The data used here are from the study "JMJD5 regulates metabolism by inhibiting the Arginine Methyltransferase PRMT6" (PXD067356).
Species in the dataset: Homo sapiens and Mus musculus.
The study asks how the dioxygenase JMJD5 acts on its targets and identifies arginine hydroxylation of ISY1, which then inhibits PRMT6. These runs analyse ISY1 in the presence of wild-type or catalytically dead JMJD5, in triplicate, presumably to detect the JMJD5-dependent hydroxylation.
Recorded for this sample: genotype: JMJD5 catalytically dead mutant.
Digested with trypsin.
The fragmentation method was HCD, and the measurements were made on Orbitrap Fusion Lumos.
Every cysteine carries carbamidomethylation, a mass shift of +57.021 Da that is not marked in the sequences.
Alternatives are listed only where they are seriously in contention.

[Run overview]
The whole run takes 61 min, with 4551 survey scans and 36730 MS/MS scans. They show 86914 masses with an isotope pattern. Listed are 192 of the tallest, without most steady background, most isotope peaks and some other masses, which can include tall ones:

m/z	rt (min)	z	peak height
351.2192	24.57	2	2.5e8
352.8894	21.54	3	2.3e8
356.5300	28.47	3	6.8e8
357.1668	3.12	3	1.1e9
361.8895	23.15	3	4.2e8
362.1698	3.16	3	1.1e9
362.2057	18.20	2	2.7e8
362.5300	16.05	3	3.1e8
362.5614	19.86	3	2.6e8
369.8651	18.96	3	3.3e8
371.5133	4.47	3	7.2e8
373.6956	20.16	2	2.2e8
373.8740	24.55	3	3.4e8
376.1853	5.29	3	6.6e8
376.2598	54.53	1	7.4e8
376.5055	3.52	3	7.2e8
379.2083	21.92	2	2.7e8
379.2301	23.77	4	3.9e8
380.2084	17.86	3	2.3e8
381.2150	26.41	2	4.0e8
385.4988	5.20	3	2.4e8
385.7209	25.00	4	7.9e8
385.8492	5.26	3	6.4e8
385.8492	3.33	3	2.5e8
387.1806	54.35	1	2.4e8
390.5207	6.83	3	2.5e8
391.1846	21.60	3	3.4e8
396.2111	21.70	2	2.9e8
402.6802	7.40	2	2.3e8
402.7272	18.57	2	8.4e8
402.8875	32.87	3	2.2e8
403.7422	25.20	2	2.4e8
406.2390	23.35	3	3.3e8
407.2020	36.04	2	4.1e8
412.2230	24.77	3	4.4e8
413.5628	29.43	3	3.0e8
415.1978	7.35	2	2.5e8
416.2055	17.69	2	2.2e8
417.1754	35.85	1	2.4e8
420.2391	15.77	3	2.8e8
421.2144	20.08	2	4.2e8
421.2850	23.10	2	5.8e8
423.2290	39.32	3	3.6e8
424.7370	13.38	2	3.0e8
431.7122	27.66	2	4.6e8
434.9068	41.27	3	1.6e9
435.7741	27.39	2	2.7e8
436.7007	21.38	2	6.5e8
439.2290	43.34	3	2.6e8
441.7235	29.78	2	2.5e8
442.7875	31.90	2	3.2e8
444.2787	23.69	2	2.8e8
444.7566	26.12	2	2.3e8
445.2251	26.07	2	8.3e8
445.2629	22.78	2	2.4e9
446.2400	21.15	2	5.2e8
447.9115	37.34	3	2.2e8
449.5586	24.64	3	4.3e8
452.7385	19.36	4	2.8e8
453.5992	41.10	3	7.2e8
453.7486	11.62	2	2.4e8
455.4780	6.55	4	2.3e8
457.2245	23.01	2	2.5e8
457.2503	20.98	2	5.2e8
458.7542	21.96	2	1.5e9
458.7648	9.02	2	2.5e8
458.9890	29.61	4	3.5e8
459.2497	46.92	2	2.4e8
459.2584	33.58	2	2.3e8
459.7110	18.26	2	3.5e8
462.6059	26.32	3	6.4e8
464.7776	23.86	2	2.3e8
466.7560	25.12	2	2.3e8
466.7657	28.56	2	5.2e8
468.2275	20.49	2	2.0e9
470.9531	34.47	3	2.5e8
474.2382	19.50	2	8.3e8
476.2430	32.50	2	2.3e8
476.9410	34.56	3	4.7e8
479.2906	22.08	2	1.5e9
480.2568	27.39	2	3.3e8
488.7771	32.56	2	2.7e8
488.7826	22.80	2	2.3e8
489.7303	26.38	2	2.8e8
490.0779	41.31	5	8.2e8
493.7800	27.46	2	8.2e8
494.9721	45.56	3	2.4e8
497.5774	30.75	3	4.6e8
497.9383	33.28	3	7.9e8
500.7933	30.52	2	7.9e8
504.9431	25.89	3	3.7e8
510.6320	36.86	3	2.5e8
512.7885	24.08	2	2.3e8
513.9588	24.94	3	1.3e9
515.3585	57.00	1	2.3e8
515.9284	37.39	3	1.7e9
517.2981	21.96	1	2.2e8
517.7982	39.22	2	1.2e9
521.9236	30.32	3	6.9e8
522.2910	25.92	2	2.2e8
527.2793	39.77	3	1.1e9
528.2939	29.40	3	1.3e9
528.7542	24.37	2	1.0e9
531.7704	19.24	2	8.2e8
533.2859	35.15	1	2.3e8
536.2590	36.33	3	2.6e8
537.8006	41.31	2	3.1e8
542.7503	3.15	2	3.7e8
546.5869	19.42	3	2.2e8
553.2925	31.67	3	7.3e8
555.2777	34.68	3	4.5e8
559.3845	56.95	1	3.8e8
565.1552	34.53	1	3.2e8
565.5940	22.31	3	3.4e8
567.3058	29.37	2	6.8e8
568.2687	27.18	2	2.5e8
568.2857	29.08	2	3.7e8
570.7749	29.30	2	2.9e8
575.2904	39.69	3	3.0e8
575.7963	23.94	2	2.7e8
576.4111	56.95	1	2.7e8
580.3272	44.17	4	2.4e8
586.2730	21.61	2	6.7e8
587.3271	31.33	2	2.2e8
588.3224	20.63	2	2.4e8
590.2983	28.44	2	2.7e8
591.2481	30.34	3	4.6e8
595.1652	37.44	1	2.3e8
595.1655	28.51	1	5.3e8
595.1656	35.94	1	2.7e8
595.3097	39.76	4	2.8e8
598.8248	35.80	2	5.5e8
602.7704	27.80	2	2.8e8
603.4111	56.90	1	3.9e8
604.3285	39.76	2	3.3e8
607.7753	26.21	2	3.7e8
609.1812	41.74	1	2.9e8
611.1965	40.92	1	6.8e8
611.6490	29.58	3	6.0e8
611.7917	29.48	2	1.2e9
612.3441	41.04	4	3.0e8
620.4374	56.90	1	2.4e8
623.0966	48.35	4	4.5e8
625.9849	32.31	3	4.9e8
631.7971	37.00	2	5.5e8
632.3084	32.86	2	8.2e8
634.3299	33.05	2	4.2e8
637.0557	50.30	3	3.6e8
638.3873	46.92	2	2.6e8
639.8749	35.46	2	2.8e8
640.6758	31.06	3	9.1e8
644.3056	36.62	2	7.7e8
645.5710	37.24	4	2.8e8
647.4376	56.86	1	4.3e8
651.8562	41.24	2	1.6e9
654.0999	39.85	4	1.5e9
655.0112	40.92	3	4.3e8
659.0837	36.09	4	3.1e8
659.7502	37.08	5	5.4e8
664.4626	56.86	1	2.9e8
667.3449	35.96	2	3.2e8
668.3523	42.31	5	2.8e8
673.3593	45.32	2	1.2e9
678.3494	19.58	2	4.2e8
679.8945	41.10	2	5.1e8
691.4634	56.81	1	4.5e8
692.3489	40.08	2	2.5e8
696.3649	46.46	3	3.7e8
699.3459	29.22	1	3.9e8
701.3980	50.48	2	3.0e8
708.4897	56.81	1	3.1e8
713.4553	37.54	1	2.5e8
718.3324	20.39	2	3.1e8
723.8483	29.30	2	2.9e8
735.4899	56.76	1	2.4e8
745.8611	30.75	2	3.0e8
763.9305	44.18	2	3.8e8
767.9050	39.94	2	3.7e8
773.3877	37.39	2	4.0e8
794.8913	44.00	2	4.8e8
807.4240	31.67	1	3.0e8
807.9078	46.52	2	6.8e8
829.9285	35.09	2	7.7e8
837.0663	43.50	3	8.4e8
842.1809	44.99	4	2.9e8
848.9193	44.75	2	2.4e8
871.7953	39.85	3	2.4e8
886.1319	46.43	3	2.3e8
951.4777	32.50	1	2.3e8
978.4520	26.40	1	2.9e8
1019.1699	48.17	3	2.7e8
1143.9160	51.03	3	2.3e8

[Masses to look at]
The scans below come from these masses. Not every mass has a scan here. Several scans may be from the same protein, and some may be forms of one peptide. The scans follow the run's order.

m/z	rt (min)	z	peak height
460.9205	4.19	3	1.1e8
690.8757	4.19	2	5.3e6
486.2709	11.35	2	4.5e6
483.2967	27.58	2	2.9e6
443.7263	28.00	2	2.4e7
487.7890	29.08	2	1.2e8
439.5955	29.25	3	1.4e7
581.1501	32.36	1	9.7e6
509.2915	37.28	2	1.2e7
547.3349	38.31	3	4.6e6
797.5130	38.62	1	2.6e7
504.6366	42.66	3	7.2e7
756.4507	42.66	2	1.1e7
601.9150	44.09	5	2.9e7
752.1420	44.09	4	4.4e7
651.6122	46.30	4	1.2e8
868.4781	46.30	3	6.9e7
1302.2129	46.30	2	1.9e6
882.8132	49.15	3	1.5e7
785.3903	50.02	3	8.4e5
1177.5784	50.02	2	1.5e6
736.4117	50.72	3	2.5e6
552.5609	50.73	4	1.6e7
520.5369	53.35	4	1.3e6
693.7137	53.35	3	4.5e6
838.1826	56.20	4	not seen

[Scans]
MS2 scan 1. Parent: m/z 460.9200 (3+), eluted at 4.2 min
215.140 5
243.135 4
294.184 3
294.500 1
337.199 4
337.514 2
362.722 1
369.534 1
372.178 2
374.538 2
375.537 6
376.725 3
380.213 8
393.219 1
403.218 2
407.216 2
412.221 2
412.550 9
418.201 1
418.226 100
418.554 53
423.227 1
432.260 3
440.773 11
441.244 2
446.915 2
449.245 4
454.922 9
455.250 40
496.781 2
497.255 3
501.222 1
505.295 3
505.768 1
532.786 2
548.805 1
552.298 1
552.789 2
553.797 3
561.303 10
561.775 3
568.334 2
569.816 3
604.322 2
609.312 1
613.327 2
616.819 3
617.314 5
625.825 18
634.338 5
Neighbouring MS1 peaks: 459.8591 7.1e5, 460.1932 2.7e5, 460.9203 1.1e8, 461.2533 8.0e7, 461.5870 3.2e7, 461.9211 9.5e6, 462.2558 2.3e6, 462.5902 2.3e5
Annotated peaks:
| m/z | ion |
|---|---|
| 568.334 | y4 |
| 362.722 | y5²⁺ |
| 440.773 | y6²⁺ |
| 505.295 | y7²⁺ |
| 337.199 | y7³⁺ |
| 569.816 | y8²⁺ |
| 380.213 | y8³⁺ |
| 634.338 | y9²⁺ |
| 423.227 | y9³⁺ |
| 243.135 | b2 |
| 372.178 | b3 |
| 501.222 | b4 |
| 407.216 | b6²⁺ |
| 553.797 | b8²⁺ |
| 432.260 | y6-NH3²⁺ |
| 496.781 | y7-NH3²⁺ |
| 561.303 | y8-NH3²⁺ |
| 625.825 | y9-NH3²⁺ |
| 609.312 | b9-NH3²⁺ |
| 215.140 | a2 |
| 454.922 | parent-H2O³⁺ |
| 455.250 | parent-NH3³⁺ |
Potential peptides:
1) LEEERRHRQK [firm]

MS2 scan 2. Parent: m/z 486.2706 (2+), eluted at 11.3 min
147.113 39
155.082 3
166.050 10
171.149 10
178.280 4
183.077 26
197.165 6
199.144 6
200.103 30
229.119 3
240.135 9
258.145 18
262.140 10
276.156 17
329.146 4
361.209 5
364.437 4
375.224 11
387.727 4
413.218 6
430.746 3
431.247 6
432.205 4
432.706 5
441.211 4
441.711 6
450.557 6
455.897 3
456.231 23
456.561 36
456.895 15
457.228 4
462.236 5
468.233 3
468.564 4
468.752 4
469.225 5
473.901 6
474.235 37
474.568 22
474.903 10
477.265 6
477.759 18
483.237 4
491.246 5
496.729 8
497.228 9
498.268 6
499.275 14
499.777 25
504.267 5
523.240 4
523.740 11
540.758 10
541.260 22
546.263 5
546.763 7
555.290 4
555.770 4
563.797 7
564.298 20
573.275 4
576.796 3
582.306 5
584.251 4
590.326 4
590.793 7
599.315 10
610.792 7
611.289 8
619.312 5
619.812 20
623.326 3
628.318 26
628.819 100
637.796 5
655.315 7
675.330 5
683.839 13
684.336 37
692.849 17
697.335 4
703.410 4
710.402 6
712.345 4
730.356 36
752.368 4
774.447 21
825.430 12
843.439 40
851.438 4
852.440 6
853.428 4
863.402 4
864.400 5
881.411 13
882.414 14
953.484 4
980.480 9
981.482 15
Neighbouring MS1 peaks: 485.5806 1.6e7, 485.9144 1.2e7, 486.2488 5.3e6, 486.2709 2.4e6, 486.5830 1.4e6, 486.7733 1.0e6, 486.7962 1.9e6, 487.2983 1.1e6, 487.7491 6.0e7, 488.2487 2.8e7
Annotated peaks:
| m/z | ion |
|---|---|
| 147.113 | y1 |
| 262.140 | y2 |
| 361.209 | y3 |
| 498.268 | y4 |
| 599.315 | y5 |
| 730.356 | y6 |
| 843.439 | y7 |
| 710.402 | b6 |
| 825.430 | b7 |
| 413.218 | b7²⁺ |
| 712.345 | y6-H2O |
| 477.265 | parent-H2O²⁺ |
| 477.759 | parent-NH3²⁺ |
Potential peptides:
1) KLMTHVDK [firm]

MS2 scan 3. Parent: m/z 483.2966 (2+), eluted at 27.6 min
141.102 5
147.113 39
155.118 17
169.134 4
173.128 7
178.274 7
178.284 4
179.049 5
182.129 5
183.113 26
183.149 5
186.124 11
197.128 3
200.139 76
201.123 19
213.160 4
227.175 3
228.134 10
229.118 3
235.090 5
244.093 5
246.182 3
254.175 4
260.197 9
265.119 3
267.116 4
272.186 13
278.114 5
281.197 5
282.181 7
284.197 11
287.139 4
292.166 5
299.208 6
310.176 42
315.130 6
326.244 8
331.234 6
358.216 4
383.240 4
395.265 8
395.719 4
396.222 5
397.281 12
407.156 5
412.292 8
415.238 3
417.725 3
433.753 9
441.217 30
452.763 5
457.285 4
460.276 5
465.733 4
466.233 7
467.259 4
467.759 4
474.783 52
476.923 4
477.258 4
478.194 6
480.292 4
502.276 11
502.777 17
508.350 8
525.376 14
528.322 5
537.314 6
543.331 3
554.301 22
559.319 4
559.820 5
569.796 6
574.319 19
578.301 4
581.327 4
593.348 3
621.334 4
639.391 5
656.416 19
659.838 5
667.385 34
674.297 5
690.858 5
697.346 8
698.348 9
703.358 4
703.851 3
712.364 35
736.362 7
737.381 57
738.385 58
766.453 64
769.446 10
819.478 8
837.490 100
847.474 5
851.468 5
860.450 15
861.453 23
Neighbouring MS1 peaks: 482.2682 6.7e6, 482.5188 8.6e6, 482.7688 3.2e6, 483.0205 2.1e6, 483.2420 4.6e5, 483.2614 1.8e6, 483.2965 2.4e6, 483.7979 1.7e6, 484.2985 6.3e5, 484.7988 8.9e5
Annotated peaks:
| m/z | ion |
|---|---|
| 147.113 | y1 |
| 310.176 | y2 |
| 441.217 | y3 |
| 554.301 | y4 |
| 667.385 | y5 |
| 766.453 | y6 |
| 837.490 | y7 |
| 200.139 | b2 |
| 299.208 | b3 |
| 412.292 | b4 |
| 525.376 | b5 |
| 656.416 | b6 |
| 819.478 | b7 |
| 292.166 | y2-H2O |
| 182.129 | b2-H2O |
| 183.113 | b2-NH3 |
| 281.197 | b3-H2O |
| 282.181 | b3-NH3 |
| 395.265 | b4-NH3 |
| 508.350 | b5-NH3 |
| 639.391 | b6-NH3 |
| 474.783 | parent-NH3²⁺ |
| 213.160 | int VL |
| 227.175 | int LI |
| 284.197 | int AVL |
| 326.244 | int VLI |
| 358.216 | int LIM |
| 397.281 | int AVLI |
| 457.285 | int VLIM |
Potential peptides:
1) KAVLIMYK [firm]
Likely also present: NVHQRPTVALLCGPHVK, 4+, precursor 482.27. Ions: y2 246.182, y3 383.240, y4 480.292, y5 537.314, y6 697.346

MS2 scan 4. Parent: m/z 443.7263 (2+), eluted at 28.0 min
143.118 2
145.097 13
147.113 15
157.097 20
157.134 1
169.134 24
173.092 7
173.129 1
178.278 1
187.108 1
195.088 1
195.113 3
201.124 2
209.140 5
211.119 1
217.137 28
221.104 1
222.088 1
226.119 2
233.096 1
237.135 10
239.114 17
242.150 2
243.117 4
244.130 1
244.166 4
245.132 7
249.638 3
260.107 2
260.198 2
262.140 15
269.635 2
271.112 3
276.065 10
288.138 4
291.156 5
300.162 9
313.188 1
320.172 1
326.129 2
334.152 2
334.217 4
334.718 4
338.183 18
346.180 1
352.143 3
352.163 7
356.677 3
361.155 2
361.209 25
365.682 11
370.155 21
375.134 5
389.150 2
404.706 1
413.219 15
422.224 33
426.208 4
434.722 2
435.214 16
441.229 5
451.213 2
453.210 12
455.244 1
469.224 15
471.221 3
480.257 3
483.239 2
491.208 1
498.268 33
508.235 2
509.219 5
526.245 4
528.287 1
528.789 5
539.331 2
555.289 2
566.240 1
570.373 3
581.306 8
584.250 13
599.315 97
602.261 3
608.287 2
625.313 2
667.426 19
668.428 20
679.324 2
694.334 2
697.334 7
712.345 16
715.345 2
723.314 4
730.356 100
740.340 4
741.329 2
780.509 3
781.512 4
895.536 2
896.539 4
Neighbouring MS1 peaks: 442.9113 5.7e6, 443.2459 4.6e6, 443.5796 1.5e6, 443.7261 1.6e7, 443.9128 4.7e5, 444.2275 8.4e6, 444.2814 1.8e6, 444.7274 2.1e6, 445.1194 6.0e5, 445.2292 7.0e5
Relative to scan 2, the neutral mass is about 85.09 Da lighter. The peaks in common include that scan's y1, y2, y3, y4, y5 and y6. Moved by the same mass: scan 2's b6 to 625.313 (b5 here), b7 to 740.340 (b6 here).
Annotated peaks:
| m/z | ion |
|---|---|
| 147.113 | y1 |
| 262.140 | y2 |
| 361.209 | y3 |
| 498.268 | y4 |
| 249.638 | y4²⁺ |
| 599.315 | y5 |
| 300.162 | y5²⁺ |
| 730.356 | y6 |
| 365.682 | y6²⁺ |
| 157.097 | b1 |
| 288.138 | b2 |
| 526.245 | b4 |
| 625.313 | b5 |
| 740.340 | b6 |
| 244.130 | y2-H2O |
| 480.257 | y4-H2O |
| 581.306 | y5-H2O |
| 291.156 | y5-H2O²⁺ |
| 712.345 | y6-H2O |
| 356.677 | y6-H2O²⁺ |
| 508.235 | b4-H2O |
| 434.722 | parent-H2O²⁺ |
| 435.214 | parent-NH3²⁺ |
| 209.140 | int HV-CO |
| 211.119 | int TH-CO |
| 221.104 | int TH-H2O |
| 233.096 | int MT |
| 237.135 | int HV |
| 239.114 | int TH |
| 320.172 | int THV-H2O |
| 338.183 | int THV |
| 352.143 | int MTH-H2O |
| 352.163 | int HVD |
| 370.155 | int MTH |
| 453.210 | int THVD |
| 469.224 | int MTHV |
Potential peptides:
1) [+43.0058]-LMTHVDK [good]

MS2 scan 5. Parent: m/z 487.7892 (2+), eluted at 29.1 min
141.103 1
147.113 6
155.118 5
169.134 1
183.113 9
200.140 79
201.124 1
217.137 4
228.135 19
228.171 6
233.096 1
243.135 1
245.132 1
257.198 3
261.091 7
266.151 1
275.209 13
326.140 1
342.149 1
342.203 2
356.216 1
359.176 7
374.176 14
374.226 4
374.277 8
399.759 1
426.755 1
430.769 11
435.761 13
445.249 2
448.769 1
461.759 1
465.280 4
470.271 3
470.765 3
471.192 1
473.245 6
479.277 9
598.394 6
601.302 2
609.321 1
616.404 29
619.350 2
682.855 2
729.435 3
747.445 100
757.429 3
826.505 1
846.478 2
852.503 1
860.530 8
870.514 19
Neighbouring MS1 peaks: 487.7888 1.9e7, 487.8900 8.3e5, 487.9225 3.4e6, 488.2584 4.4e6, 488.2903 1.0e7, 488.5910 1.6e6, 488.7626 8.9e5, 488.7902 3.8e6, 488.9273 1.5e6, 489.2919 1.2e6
Annotated peaks:
| m/z | ion |
|---|---|
| 147.113 | y1 |
| 275.209 | y2 |
| 374.277 | y3 |
| 616.404 | y5 |
| 747.445 | y6 |
| 374.226 | y6²⁺ |
| 860.530 | y7 |
| 430.769 | y7²⁺ |
| 228.135 | b2 |
| 359.176 | b3 |
| 601.302 | b5 |
| 257.198 | y2-H2O |
| 598.394 | y5-H2O |
| 729.435 | y6-H2O |
| 342.149 | b3-NH3 |
| 471.192 | b4-NH3 |
| 200.140 | a2 |
| 479.277 | parent-NH3²⁺ |
| 217.137 | int LM-CO |
| 228.171 | int VK |
| 233.096 | int ME-CO |
| 243.135 | int EI |
| 245.132 | int LM |
| 261.091 | int ME |
| 342.203 | int EIV |
| 374.176 | int LME |
| 473.245 | int MEIV |
Potential peptides:
1) NLMEIVKK [firm]

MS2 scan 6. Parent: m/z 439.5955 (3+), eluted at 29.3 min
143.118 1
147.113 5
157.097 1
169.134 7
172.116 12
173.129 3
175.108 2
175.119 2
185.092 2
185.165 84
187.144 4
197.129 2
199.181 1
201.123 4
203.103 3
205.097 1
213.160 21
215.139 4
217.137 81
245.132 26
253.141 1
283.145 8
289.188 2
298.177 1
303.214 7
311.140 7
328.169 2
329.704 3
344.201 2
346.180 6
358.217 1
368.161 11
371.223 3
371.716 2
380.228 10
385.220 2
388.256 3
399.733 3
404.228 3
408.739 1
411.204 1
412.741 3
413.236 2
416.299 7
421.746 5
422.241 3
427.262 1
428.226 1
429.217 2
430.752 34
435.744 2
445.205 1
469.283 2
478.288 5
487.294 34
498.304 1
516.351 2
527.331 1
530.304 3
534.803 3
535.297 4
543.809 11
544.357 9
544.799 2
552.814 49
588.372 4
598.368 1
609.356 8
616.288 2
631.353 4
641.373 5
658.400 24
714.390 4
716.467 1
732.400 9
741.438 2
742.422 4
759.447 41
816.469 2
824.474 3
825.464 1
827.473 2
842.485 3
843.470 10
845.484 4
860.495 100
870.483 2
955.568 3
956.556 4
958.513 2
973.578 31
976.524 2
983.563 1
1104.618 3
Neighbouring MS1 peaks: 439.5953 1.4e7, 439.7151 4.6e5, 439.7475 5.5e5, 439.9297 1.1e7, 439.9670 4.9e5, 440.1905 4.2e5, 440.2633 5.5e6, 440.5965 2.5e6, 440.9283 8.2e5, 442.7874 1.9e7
Annotated peaks:
| m/z | ion |
|---|---|
| 147.113 | y1 |
| 303.214 | y2 |
| 416.299 | y3 |
| 544.357 | y4 |
| 658.400 | y5 |
| 329.704 | y5²⁺ |
| 759.447 | y6 |
| 380.228 | y6²⁺ |
| 860.495 | y7 |
| 430.752 | y7²⁺ |
| 973.578 | y8 |
| 487.294 | y8²⁺ |
| 1104.618 | y9 |
| 552.814 | y9²⁺ |
| 609.356 | y10²⁺ |
| 213.160 | b2 |
| 344.201 | b3 |
| 527.331 | y4-NH3 |
| 741.438 | y6-H2O |
| 742.422 | y6-NH3 |
| 371.223 | y6-H2O²⁺ |
| 371.716 | y6-NH3²⁺ |
| 842.485 | y7-H2O |
| 843.470 | y7-NH3 |
| 421.746 | y7-H2O²⁺ |
| 422.241 | y7-NH3²⁺ |
| 955.568 | y8-H2O |
| 956.556 | y8-NH3 |
| 478.288 | y8-H2O²⁺ |
| 543.809 | y9-H2O²⁺ |
| 641.373 | b6-H2O |
| 185.165 | a2 |
| 175.108 | int TT-CO |
| 185.092 | int TT-H2O |
| 187.144 | int LT-CO |
| 197.129 | int LT-H2O |
| 203.103 | int TT |
| 215.139 | int LT |
| 217.137 | int IM-CO |
| 245.132 | int IM |
| 328.169 | int MLT-H2O |
| 346.180 | int MLT |
| 358.217 | int IML |
| 445.205 | int TTNQ |
Potential peptides:
1) VIMLTTNQIRK [firm]

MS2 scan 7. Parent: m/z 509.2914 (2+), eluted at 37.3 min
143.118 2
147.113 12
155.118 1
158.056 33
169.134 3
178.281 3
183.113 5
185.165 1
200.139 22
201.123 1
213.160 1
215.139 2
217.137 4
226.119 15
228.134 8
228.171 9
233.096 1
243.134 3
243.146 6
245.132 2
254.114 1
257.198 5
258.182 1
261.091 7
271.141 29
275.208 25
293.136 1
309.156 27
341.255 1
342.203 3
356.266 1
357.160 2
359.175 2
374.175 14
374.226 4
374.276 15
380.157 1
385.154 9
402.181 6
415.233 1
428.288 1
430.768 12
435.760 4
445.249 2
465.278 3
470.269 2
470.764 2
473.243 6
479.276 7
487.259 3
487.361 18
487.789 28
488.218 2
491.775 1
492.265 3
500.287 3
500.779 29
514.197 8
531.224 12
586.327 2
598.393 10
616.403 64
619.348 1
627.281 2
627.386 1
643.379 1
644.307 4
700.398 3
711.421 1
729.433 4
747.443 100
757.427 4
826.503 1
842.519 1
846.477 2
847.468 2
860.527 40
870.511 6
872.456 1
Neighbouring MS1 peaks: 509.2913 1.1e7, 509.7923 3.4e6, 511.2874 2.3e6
Relative to scan 5, the neutral mass is about 43.00 Da heavier. Recurring here: scan 5's y1, y2, y3, y5, y6, y6²⁺, y7 and y7²⁺. Moved by the same mass: that scan's b2 to 271.141, b3 to 402.181, b5 to 644.307.
Annotated peaks:
| m/z | ion |
|---|---|
| 147.113 | y1 |
| 275.208 | y2 |
| 374.276 | y3 |
| 487.361 | y4 |
| 616.403 | y5 |
| 747.443 | y6 |
| 374.226 | y6²⁺ |
| 860.527 | y7 |
| 430.768 | y7²⁺ |
| 158.056 | b1 |
| 271.141 | b2 |
| 402.181 | b3 |
| 531.224 | b4 |
| 644.307 | b5 |
| 257.198 | y2-H2O |
| 258.182 | y2-NH3 |
| 356.266 | y3-H2O |
| 598.393 | y5-H2O |
| 729.433 | y6-H2O |
| 842.519 | y7-H2O |
| 254.114 | b2-NH3 |
| 385.154 | b3-NH3 |
| 514.197 | b4-NH3 |
| 627.281 | b5-NH3 |
| 243.146 | a2 |
| 500.287 | parent-H2O²⁺ |
| 500.779 | parent-NH3²⁺ |
| 185.165 | int IV-CO |
| 213.160 | int IV |
| 215.139 | int EI-CO |
| 217.137 | int LM-CO |
| 228.171 | int VK |
| 233.096 | int ME-CO |
| 243.134 | int EI |
| 245.132 | int LM |
| 261.091 | int ME |
| 341.255 | int IVK |
| 342.203 | int EIV |
| 374.175 | int LME |
| 473.243 | int MEIV |
| 487.259 | int LMEI |
Potential peptides:
1) [+43.0058]-NLMEIVKK [good]

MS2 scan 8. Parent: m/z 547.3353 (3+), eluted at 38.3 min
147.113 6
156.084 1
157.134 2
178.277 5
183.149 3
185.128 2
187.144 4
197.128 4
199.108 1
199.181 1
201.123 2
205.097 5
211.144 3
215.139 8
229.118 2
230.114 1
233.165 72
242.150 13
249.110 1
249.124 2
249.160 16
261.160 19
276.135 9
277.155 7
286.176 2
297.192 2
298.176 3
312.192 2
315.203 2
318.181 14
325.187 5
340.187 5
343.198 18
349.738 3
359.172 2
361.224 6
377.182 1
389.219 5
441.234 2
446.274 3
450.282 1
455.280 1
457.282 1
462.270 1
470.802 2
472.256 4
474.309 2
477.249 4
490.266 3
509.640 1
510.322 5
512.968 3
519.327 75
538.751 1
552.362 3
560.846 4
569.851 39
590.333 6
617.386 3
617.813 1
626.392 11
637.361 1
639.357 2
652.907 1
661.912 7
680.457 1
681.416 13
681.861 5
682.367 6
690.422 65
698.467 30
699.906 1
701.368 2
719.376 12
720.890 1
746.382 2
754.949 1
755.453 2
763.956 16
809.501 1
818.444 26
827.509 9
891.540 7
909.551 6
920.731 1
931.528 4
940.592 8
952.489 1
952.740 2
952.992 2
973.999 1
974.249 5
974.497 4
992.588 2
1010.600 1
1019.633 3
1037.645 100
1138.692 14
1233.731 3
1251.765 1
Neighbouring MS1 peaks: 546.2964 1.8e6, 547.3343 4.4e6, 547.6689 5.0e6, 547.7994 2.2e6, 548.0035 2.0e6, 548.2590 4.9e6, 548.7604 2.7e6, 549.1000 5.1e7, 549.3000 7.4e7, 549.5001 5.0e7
Annotated peaks:
| m/z | ion |
|---|---|
| 147.113 | y1 |
| 698.467 | y6 |
| 349.738 | y6²⁺ |
| 827.509 | y7 |
| 940.592 | y8 |
| 470.802 | y8²⁺ |
| 1037.645 | y9 |
| 519.327 | y9²⁺ |
| 1138.692 | y10 |
| 569.851 | y10²⁺ |
| 626.392 | y11²⁺ |
| 661.912 | y12²⁺ |
| 690.422 | y13²⁺ |
| 763.956 | y14²⁺ |
| 509.640 | y14³⁺ |
| 261.160 | b2 |
| 318.181 | b3 |
| 389.219 | b4 |
| 315.203 | y3-NH3 |
| 809.501 | y7-H2O |
| 1019.633 | y9-H2O |
| 510.322 | y9-H2O²⁺ |
| 560.846 | y10-H2O²⁺ |
| 617.386 | y11-H2O²⁺ |
| 652.907 | y12-H2O²⁺ |
| 681.416 | y13-H2O²⁺ |
| 754.949 | y14-H2O²⁺ |
| 233.165 | a2 |
| 361.224 | a4 |
| 157.134 | int AL-CO |
| 183.149 | int PL-CO |
| 185.128 | int AL |
| 187.144 | int LT-CO |
| 197.128 | int LT-H2O |
| 199.108 | int TP |
| 205.097 | int FG |
| 211.144 | int PL |
| 215.139 | int LT |
| 242.150 | int GAL |
| 276.135 | int FGA |
| 286.176 | int ALT |
| 312.192 | int LTP |
| 340.187 | int PLE |
| 343.198 | int GALT |
| 441.234 | int TPLE |
| 552.362 | int PRLGK |
| 755.453 | y14-H2O²⁺ M+1 |
Potential peptides:
1) LFGALTPLEPRLGKK [firm]

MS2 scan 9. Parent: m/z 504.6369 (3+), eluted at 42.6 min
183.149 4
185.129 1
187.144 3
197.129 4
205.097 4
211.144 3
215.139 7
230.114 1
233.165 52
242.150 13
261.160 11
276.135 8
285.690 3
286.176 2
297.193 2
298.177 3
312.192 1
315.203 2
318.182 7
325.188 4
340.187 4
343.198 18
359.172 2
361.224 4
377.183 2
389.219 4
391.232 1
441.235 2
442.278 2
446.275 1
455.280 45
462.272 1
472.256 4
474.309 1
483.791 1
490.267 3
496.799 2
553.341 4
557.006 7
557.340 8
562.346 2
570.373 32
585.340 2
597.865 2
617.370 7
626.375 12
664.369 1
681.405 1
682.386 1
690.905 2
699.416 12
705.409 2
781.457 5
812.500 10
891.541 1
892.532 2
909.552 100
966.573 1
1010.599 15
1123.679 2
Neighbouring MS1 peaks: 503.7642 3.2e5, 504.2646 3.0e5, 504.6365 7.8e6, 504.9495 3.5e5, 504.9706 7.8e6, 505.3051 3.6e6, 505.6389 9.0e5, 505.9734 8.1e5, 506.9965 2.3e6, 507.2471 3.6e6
Against scan 8, this peptide measures about 128.10 Da lighter. Recurring here: that scan's b2, b3 and b4. Shifted by that mass, divided by the ion's charge: scan 8's y6 to 570.373 (y5 here), y6²⁺ to 285.690 (y5²⁺ here), y7 to 699.416 (y6 here), y8 to 812.500 (y7 here), y9 to 909.552 (y8 here).
Annotated peaks:
| m/z | ion |
|---|---|
| 570.373 | y5 |
| 285.690 | y5²⁺ |
| 699.416 | y6 |
| 812.500 | y7 |
| 909.552 | y8 |
| 455.280 | y8²⁺ |
| 1010.599 | y9 |
| 1123.679 | y10 |
| 562.346 | y10²⁺ |
| 597.865 | y11²⁺ |
| 626.375 | y12²⁺ |
| 261.160 | b2 |
| 318.182 | b3 |
| 389.219 | b4 |
| 553.341 | y5-NH3 |
| 681.405 | y6-H2O |
| 891.541 | y8-H2O |
| 892.532 | y8-NH3 |
| 446.275 | y8-H2O²⁺ |
| 496.799 | y9-H2O²⁺ |
| 617.370 | y12-H2O²⁺ |
| 690.905 | y13-H2O²⁺ |
| 585.340 | b6-H2O |
| 233.165 | a2 |
| 361.224 | a4 |
| 183.149 | int PL-CO |
| 185.129 | int AL |
| 187.144 | int LT-CO |
| 197.129 | int LT-H2O |
| 205.097 | int FG |
| 211.144 | int PL |
| 215.139 | int LT |
| 242.150 | int GAL |
| 276.135 | int FGA |
| 286.176 | int ALT |
| 312.192 | int LTP |
| 340.187 | int PLE |
| 343.198 | int GALT |
| 441.235 | int TPLE |
Potential peptides:
1) LFGALTPLEPRLGK [firm]

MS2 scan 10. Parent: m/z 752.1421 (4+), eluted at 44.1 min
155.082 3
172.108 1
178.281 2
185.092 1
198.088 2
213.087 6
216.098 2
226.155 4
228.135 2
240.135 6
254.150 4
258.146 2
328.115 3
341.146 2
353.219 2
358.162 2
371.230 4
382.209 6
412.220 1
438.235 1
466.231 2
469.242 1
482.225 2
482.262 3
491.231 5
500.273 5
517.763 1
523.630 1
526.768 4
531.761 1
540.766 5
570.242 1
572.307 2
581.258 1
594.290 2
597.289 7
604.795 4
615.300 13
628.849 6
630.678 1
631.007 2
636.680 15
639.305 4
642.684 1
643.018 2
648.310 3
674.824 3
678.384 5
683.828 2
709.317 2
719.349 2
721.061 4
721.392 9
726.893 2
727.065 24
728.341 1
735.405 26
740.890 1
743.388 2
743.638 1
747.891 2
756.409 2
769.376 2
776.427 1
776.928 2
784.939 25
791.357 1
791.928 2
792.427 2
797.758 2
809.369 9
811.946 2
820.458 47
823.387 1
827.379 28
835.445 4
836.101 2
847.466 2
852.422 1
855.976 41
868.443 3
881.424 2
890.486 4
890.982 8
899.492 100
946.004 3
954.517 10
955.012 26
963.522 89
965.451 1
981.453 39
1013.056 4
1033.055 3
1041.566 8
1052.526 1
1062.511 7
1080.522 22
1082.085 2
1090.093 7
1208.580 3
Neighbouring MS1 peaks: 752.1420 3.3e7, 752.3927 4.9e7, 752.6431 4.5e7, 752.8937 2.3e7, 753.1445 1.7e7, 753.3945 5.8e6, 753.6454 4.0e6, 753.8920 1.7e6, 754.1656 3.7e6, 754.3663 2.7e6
Annotated peaks:
| m/z | ion |
|---|---|
| 172.108 | y4³⁺ |
| 572.307 | y9²⁺ |
| 628.849 | y10²⁺ |
| 678.384 | y11²⁺ |
| 735.405 | y12²⁺ |
| 784.939 | y13²⁺ |
| 523.630 | y13³⁺ |
| 820.458 | y14²⁺ |
| 855.976 | y15²⁺ |
| 899.492 | y16²⁺ |
| 963.522 | y17²⁺ |
| 642.684 | y17³⁺ |
| 1013.056 | y18²⁺ |
| 1041.566 | y19²⁺ |
| 1090.093 | y20²⁺ |
| 727.065 | y20³⁺ |
| 797.758 | y22³⁺ |
| 836.101 | y23³⁺ |
| 258.146 | b2 |
| 371.230 | b3 |
| 500.273 | b4 |
| 615.300 | b5 |
| 827.379 | b7 |
| 981.453 | b9 |
| 491.231 | b9²⁺ |
| 1080.522 | b10 |
| 540.766 | b10²⁺ |
| 1208.580 | b11 |
| 604.795 | b11²⁺ |
| 648.310 | b12²⁺ |
| 683.828 | b13²⁺ |
| 719.349 | b14²⁺ |
| 226.155 | y2-H2O |
| 726.893 | y12-NH3²⁺ |
| 776.427 | y13-NH3²⁺ |
| 811.946 | y14-NH3²⁺ |
| 847.466 | y15-NH3²⁺ |
| 890.486 | y16-H2O²⁺ |
| 890.982 | y16-NH3²⁺ |
| 954.517 | y17-H2O²⁺ |
| 955.012 | y17-NH3²⁺ |
| 1033.055 | y19-NH3²⁺ |
| 240.135 | b2-H2O |
| 353.219 | b3-H2O |
| 482.262 | b4-H2O |
| 597.289 | b5-H2O |
| 809.369 | b7-H2O |
| 482.225 | b9-H2O²⁺ |
| 1062.511 | b10-H2O |
| 531.761 | b10-H2O²⁺ |
| 639.305 | b12-H2O²⁺ |
| 674.824 | b13-H2O²⁺ |
| 1052.526 | a10 |
| 747.891 | parent-NH3⁴⁺ |
| 155.082 | int PG |
| 185.092 | int DP-CO |
| 198.088 | int QS-H2O |
| 213.087 | int DP |
| 216.098 | int QS |
| 228.135 | int VQ |
| 254.150 | int PGV |
| 328.115 | int DPD |
| 358.162 | int LED |
| 382.209 | int PGVQ |
| 466.231 | int PDPGV |
| 469.242 | int PGVQS |
| 594.290 | int PDPGVQ |
| 643.018 | y17³⁺ M+1 |
| 776.928 | y13-NH3²⁺ M+1 |
Potential peptides:
1) EKLEDPDPGVQSAAVNVICELARRNPK [firm]

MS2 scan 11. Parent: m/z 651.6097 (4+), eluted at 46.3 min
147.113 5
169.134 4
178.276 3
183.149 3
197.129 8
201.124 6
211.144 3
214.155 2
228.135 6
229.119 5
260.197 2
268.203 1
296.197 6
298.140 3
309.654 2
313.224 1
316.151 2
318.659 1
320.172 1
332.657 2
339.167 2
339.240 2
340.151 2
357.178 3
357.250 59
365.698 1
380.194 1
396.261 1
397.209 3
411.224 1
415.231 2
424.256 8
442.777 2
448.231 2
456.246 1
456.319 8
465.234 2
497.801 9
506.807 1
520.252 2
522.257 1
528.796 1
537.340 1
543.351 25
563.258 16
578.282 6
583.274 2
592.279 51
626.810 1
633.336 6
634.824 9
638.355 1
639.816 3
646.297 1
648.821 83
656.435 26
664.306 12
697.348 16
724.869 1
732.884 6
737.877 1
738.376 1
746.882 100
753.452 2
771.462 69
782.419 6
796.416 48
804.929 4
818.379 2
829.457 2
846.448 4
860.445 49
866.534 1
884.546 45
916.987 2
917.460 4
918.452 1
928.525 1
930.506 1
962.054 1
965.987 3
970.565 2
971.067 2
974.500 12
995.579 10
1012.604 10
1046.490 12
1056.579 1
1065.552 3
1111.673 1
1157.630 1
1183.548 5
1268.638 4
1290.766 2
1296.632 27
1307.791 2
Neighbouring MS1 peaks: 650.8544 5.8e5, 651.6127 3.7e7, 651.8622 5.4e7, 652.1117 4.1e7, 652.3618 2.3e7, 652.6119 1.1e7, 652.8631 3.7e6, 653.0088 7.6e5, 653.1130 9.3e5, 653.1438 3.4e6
Annotated peaks:
| m/z | ion |
|---|---|
| 147.113 | y1 |
| 260.197 | y2 |
| 357.250 | y3 |
| 456.319 | y4 |
| 543.351 | y5 |
| 656.435 | y6 |
| 771.462 | y7 |
| 884.546 | y8 |
| 442.777 | y8²⁺ |
| 1012.604 | y9 |
| 506.807 | y9²⁺ |
| 1111.673 | y10 |
| 1307.791 | y12 |
| 970.565 | y18²⁺ |
| 320.172 | b2 |
| 448.231 | b3 |
| 563.258 | b4 |
| 664.306 | b5 |
| 332.657 | b5²⁺ |
| 818.379 | b7 |
| 1046.490 | b9 |
| 1183.548 | b10 |
| 592.279 | b10²⁺ |
| 1296.632 | b11 |
| 648.821 | b11²⁺ |
| 697.348 | b12²⁺ |
| 465.234 | b12³⁺ |
| 746.882 | b13²⁺ |
| 796.416 | b14²⁺ |
| 860.445 | b15²⁺ |
| 916.987 | b16²⁺ |
| 974.500 | b17²⁺ |
| 339.240 | y3-H2O |
| 753.452 | y7-H2O |
| 866.534 | y8-H2O |
| 995.579 | y9-NH3 |
| 497.801 | y9-H2O²⁺ |
| 1290.766 | y12-NH3 |
| 962.054 | y18-NH3²⁺ |
| 646.297 | b5-H2O |
| 583.274 | b10-H2O²⁺ |
| 639.816 | b11-H2O²⁺ |
| 737.877 | b13-H2O²⁺ |
| 965.987 | b17-NH3²⁺ |
| 1065.552 | b19-H2O²⁺ |
| 1268.638 | a11 |
| 169.134 | int PV-CO |
| 183.149 | int IP-CO |
| 197.129 | int PV |
| 201.124 | int LS |
| 211.144 | int IP |
| 228.135 | int VQ |
| 229.119 | int VE |
| 296.197 | int PVV |
| 298.140 | int DLS-H2O |
| 316.151 | int DLS |
| 357.178 | int QID |
| 380.194 | int EHI |
| 424.256 | int PVVQ |
| 456.246 | int VQID |
| 520.252 | int PGVEH |
| 537.340 | int PVVQI |
| 633.336 | int PGVEHI |
| 738.376 | b13-H2O²⁺ M+1 |
| 971.067 | y18²⁺ M+1 |
Potential peptides:
1) RYQDTPGVEHIPVVQIDLSVPLK [firm]

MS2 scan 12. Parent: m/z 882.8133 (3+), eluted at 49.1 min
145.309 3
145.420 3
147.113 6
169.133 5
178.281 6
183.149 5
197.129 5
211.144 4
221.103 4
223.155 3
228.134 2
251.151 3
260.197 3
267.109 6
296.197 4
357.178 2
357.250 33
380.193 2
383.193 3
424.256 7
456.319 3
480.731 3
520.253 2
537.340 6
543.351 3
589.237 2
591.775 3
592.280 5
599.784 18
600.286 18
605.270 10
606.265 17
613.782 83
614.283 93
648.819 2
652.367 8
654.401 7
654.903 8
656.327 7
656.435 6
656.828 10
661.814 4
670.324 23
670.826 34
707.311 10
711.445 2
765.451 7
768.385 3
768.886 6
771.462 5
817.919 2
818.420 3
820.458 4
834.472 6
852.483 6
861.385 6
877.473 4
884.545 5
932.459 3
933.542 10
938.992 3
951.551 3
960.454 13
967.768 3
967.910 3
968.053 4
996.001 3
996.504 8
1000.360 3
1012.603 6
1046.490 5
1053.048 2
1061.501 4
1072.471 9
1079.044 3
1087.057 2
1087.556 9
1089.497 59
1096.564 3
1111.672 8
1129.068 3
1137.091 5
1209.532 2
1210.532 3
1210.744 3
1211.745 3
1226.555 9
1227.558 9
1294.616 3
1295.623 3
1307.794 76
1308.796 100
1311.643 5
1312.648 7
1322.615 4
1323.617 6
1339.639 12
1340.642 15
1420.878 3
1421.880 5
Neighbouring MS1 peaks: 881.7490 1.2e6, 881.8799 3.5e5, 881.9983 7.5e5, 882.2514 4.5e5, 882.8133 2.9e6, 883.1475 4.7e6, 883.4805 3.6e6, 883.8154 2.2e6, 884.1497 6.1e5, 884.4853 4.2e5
Against scan 11, the neutral mass is about 43.01 Da heavier. Shared peaks include that scan's y4, y5, y6, y7, y8, y9, y10 and y12. Moved by the same mass: scan 11's b4 to 606.265, b5 to 707.311, b7 to 861.385, b9 to 1089.497, b10 to 1226.555.
Annotated peaks:
| m/z | ion |
|---|---|
| 147.113 | y1 |
| 260.197 | y2 |
| 357.250 | y3 |
| 456.319 | y4 |
| 543.351 | y5 |
| 656.435 | y6 |
| 771.462 | y7 |
| 884.545 | y8 |
| 1012.603 | y9 |
| 1111.672 | y10 |
| 1210.744 | y11 |
| 1307.794 | y12 |
| 654.401 | y12²⁺ |
| 1420.878 | y13 |
| 606.265 | b4 |
| 707.311 | b5 |
| 861.385 | b7 |
| 960.454 | b8 |
| 480.731 | b8²⁺ |
| 1089.497 | b9 |
| 1226.555 | b10 |
| 613.782 | b10²⁺ |
| 1339.639 | b11 |
| 670.324 | b11²⁺ |
| 768.385 | b13²⁺ |
| 817.919 | b14²⁺ |
| 996.001 | b17²⁺ |
| 589.237 | b4-NH3 |
| 1072.471 | b9-NH3 |
| 1209.532 | b10-NH3 |
| 605.270 | b10-NH3²⁺ |
| 1322.615 | b11-NH3 |
| 661.814 | b11-NH3²⁺ |
| 1087.057 | b19-H2O²⁺ |
| 1087.556 | b19-NH3²⁺ |
| 1137.091 | b20-NH3²⁺ |
| 932.459 | a8 |
| 1061.501 | a9 |
| 1311.643 | a11 |
| 169.133 | int PV-CO |
| 183.149 | int IP-CO |
| 197.129 | int PV |
| 211.144 | int IP |
| 223.155 | int HI-CO |
| 228.134 | int VQ |
| 251.151 | int HI |
| 267.109 | int EH |
| 296.197 | int PVV |
| 357.178 | int QID |
| 380.193 | int EHI |
| 383.193 | int PGVE |
| 424.256 | int PVVQ |
| 520.253 | int PGVEH |
| 537.340 | int PVVQI |
| 652.367 | int PVVQID |
| 614.283 | b10²⁺ M+1 |
| 654.903 | y12²⁺ M+1 |
| 670.826 | b11²⁺ M+1 |
| 818.420 | b14²⁺ M+1 |
| 1210.532 | b10-NH3 M+1 |
| 1211.745 | y11 M+1 |
| 1227.558 | b10 M+1 |
| 1308.796 | y12 M+1 |
| 1312.648 | a11 M+1 |
| 1323.617 | b11-NH3 M+1 |
| 1340.642 | b11 M+1 |
| 1421.880 | y13 M+1 |
Potential peptides:
1) [+43.0058]-RYQDTPGVEHIPVVQIDLSVPLK [fair]

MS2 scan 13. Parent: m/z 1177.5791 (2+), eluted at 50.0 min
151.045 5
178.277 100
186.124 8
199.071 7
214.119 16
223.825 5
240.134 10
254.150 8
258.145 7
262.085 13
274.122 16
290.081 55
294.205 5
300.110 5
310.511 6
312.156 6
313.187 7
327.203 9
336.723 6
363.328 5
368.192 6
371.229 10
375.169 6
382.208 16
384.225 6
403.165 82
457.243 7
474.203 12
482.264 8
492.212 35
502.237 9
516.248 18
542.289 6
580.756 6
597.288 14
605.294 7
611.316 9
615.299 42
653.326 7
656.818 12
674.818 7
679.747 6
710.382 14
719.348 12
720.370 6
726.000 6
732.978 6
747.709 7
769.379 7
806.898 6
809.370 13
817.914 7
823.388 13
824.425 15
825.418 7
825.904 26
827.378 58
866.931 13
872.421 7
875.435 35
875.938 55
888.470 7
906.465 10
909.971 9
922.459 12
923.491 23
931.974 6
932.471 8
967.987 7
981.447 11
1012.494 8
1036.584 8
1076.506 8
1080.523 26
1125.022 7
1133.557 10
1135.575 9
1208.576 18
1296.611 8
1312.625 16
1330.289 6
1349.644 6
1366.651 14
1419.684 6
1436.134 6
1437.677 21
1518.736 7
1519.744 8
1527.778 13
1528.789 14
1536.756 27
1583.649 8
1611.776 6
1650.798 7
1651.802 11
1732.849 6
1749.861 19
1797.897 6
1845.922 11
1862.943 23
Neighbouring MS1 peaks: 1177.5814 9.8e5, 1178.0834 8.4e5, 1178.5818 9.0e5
Relative to scan 10, the neutral mass is about 651.40 Da lighter. The peaks in common include scan 10's b2, b3, b5, b7, b9, b10, b11 and b14²⁺.
Annotated peaks:
| m/z | ion |
|---|---|
| 492.212 | y4 |
| 605.294 | y5 |
| 1527.778 | y15 |
| 258.145 | b2 |
| 371.229 | b3 |
| 615.299 | b5 |
| 827.378 | b7 |
| 981.447 | b9 |
| 1080.523 | b10 |
| 1208.576 | b11 |
| 1366.651 | b13 |
| 1437.677 | b14 |
| 719.348 | b14²⁺ |
| 1536.756 | b15 |
| 1650.798 | b16 |
| 825.904 | b16²⁺ |
| 1749.861 | b17 |
| 875.435 | b17²⁺ |
| 1862.943 | b18 |
| 931.974 | b18²⁺ |
| 1076.506 | b20²⁺ |
| 474.203 | y4-H2O |
| 240.134 | b2-H2O |
| 482.264 | b4-H2O |
| 597.288 | b5-H2O |
| 809.370 | b7-H2O |
| 674.818 | b13-H2O²⁺ |
| 1419.684 | b14-H2O |
| 1518.736 | b15-H2O |
| 1519.744 | b15-NH3 |
| 1732.849 | b17-NH3 |
| 866.931 | b17-NH3²⁺ |
| 1845.922 | b18-NH3 |
| 254.150 | int PGV |
| 313.187 | int VNV |
| 327.203 | int NVI |
| 382.208 | int PGVQ |
| 384.225 | int AVNV |
| 403.165 | int ICE |
| 516.248 | int ICEL |
| 875.938 | b17²⁺ M+1 |
| 932.471 | b18²⁺ M+1 |
| 1528.789 | y15 M+1 |
| 1651.802 | b16 M+1 |
Potential peptides:
1) EKLEDPDPGVQSAAVNVICELA [firm]

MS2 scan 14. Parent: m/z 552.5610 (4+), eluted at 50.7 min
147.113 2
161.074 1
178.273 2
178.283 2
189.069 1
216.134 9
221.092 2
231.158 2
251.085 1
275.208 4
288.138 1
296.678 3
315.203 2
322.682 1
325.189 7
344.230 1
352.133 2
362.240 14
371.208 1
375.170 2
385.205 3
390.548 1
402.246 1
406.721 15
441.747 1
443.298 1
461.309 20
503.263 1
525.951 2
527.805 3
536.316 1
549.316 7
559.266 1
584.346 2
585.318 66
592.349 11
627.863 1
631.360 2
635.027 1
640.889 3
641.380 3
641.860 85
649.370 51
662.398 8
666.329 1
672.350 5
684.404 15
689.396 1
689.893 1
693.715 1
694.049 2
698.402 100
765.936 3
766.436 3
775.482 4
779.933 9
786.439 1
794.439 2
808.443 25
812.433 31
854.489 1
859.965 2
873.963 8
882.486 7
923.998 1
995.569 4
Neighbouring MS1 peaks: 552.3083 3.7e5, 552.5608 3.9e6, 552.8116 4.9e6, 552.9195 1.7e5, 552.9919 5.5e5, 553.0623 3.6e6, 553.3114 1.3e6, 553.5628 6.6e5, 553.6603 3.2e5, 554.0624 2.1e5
Annotated peaks:
| m/z | ion |
|---|---|
| 147.113 | y1 |
| 275.208 | y2 |
| 362.240 | y3 |
| 461.309 | y4 |
| 231.158 | y4²⁺ |
| 592.349 | y5 |
| 296.678 | y5²⁺ |
| 649.370 | y6 |
| 325.189 | y6²⁺ |
| 812.433 | y7 |
| 406.721 | y7²⁺ |
| 536.316 | y14³⁺ |
| 527.805 | b9²⁺ |
| 585.318 | b10²⁺ |
| 390.548 | b10³⁺ |
| 641.860 | b11²⁺ |
| 698.402 | b12²⁺ |
| 779.933 | b13²⁺ |
| 808.443 | b14²⁺ |
| 873.963 | b15²⁺ |
| 344.230 | y3-H2O |
| 443.298 | y4-H2O |
| 631.360 | y6-H2O |
| 689.396 | b12-H2O²⁺ |
| 689.893 | b12-NH3²⁺ |
| 161.074 | int GM-CO |
| 189.069 | int GM |
| 216.134 | int SK |
| 221.092 | int YG |
| 288.138 | int GMV |
| 315.203 | int VSK |
| 352.133 | int YGM |
| 375.170 | int GMVS |
Potential peptides:
1) DESIRLRALDLLYGMVSKK [firm]

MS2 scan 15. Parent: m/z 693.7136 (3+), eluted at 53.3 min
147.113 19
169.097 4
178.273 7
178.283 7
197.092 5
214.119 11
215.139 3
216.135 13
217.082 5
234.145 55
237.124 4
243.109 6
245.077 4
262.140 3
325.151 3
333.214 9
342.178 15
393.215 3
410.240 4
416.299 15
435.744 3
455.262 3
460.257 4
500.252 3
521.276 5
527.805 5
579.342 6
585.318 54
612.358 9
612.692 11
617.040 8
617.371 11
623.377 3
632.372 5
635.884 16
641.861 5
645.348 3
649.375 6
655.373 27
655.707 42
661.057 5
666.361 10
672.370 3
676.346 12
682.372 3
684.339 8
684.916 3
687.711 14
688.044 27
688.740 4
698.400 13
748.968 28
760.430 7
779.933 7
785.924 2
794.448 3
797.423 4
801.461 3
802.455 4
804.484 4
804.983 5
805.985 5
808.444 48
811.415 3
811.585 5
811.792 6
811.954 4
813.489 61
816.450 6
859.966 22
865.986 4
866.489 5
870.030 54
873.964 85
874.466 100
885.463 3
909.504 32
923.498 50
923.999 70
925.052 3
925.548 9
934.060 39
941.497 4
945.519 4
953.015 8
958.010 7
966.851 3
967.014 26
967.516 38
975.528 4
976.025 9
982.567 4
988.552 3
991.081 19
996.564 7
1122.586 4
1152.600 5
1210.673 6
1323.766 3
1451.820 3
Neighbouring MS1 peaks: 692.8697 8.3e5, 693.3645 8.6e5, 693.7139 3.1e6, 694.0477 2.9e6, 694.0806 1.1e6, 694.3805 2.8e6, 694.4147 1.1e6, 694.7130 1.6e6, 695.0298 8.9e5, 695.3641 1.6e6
Compared with scan 14, this peptide measures about 128.10 Da lighter. The peaks in common include that scan's b9²⁺, b10²⁺, b11²⁺, b12²⁺, b13²⁺, b14²⁺, b15²⁺ and y1. Shifted by that mass: scan 14's y3 to 234.145 (y2 here), y4 to 333.214 (y3 here), y6 to 521.276 (y5 here), y7 to 684.339 (y6 here).
Annotated peaks:
| m/z | ion |
|---|---|
| 147.113 | y1 |
| 234.145 | y2 |
| 333.214 | y3 |
| 521.276 | y5 |
| 684.339 | y6 |
| 797.423 | y7 |
| 612.358 | y16³⁺ |
| 655.373 | y17³⁺ |
| 245.077 | b2 |
| 435.744 | b7²⁺ |
| 527.805 | b9²⁺ |
| 585.318 | b10²⁺ |
| 641.861 | b11²⁺ |
| 698.400 | b12²⁺ |
| 779.933 | b13²⁺ |
| 808.444 | b14²⁺ |
| 873.964 | b15²⁺ |
| 923.498 | b16²⁺ |
| 967.014 | b17²⁺ |
| 216.135 | y2-H2O |
| 1152.600 | b10-NH3 |
| 958.010 | b17-H2O²⁺ |
| 217.082 | a2 |
| 687.711 | parent-H2O³⁺ |
| 688.044 | parent-NH3³⁺ |
| 612.692 | y16³⁺ M+1 |
| 655.707 | y17³⁺ M+1 |
| 874.466 | b15²⁺ M+1 |
| 923.999 | b16²⁺ M+1 |
| 967.516 | b17²⁺ M+1 |
Potential peptides:
1) DESIRLRALDLLYGMVSK [firm]

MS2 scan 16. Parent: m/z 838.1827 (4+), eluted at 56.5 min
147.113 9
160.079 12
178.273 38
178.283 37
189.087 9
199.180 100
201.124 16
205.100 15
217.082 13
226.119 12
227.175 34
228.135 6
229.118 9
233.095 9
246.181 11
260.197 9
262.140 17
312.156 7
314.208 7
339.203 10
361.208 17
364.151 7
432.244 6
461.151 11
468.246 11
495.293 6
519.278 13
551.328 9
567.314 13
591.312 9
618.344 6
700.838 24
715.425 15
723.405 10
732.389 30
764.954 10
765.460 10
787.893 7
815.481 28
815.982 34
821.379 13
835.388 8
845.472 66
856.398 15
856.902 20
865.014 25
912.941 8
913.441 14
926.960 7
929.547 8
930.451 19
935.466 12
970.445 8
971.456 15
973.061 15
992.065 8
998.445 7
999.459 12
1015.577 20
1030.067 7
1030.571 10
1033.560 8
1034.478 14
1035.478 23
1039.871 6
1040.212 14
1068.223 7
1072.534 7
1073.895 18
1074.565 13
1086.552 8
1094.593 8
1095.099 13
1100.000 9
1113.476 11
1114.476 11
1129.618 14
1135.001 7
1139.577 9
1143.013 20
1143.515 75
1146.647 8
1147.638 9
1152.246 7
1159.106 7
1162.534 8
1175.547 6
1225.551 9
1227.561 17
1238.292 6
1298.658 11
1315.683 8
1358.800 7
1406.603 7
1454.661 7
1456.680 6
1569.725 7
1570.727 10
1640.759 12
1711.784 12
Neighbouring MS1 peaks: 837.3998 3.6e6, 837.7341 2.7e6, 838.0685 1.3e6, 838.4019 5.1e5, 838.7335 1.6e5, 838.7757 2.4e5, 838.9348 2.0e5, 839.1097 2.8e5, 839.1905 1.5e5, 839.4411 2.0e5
Annotated peaks:
| m/z | ion |
|---|---|
| 147.113 | y1 |
| 260.197 | y2 |
| 1033.560 | y9 |
| 1146.647 | y10 |
| 1358.800 | y12 |
| 715.425 | y13²⁺ |
| 764.954 | y14²⁺ |
| 815.481 | y15²⁺ |
| 865.014 | y16²⁺ |
| 1030.067 | y19²⁺ |
| 1094.593 | y20²⁺ |
| 1039.871 | y28³⁺ |
| 233.095 | b2 |
| 1034.478 | b9 |
| 1162.534 | b10 |
| 1406.603 | b12 |
| 1129.618 | y10-NH3 |
| 205.100 | a2 |
| 765.460 | y14²⁺ M+1 |
| 815.982 | y15²⁺ M+1 |
| 1030.571 | y19²⁺ M+1 |
| 1040.212 | y28³⁺ M+1 |
| 1095.099 | y20²⁺ M+1 |
Potential peptides:
1) MTCDIRGSLQEDSQVTVAIVLENRSSSILK [good]
Likely also present: GVPQIEVTFDIDANGILNVSAVDK, 3+, precursor 838.77. Ions: y2 262.140, y3 361.208, y4 432.244, b5 495.293, y5 519.278, y6 618.344, b7 723.405, y7 732.389, y8 845.472, y10 1015.577, b10 1086.552, y13 1315.683

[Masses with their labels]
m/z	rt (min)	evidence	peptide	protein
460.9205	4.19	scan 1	LEEERRHRQK	AP3D1
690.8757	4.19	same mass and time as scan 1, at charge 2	LEEERRHRQK	AP3D1
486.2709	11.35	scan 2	KLMTHVDK	AP3D1
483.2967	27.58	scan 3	KAVLIMYK	AP3D1
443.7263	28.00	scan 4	[+43.0058]-LMTHVDK	AP3D1
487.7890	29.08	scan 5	NLMEIVKK	AP3D1
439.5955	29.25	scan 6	VIMLTTNQIRK	AP3D1
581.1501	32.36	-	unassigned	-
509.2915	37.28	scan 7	[+43.0058]-NLMEIVKK	AP3D1
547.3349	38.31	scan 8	LFGALTPLEPRLGKK	AP3D1
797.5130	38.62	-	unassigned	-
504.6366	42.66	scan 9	LFGALTPLEPRLGK	AP3D1
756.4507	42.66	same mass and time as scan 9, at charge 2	LFGALTPLEPRLGK	AP3D1
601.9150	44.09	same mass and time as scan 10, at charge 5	EKLEDPDPGVQSAAVNVICELARRNPK	AP3D1
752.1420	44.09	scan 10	EKLEDPDPGVQSAAVNVICELARRNPK	AP3D1
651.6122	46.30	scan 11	RYQDTPGVEHIPVVQIDLSVPLK	AP3D1
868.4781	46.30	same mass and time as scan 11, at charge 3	RYQDTPGVEHIPVVQIDLSVPLK	AP3D1
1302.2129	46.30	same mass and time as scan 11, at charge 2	RYQDTPGVEHIPVVQIDLSVPLK	AP3D1
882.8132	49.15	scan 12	[+43.0058]-RYQDTPGVEHIPVVQIDLSVPLK (uncertain)	AP3D1, if the peptide is right
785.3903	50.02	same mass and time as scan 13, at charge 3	EKLEDPDPGVQSAAVNVICELA	AP3D1
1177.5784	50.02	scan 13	EKLEDPDPGVQSAAVNVICELA	AP3D1
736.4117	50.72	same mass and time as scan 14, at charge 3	DESIRLRALDLLYGMVSKK	AP3D1
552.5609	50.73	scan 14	DESIRLRALDLLYGMVSKK	AP3D1
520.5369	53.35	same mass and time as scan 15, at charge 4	DESIRLRALDLLYGMVSK	AP3D1
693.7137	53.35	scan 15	DESIRLRALDLLYGMVSK	AP3D1
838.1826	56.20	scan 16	MTCDIRGSLQEDSQVTVAIVLENRSSSILK	AP3D1

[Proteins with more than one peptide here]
- Scans 1, 2, 3, 4, 5, 6, 7, 8, 9, 10, 11, 13, 14, 15 and 16: 14 peptides of AP-3 complex subunit delta-1 (AP3D1, O14617). These scans cover residues 108-118, 165-172, 190-216, 244-258, 353-386, 692-714, 727-736 and 933-962 of its 1153 residues. Scan 12 may belong here too.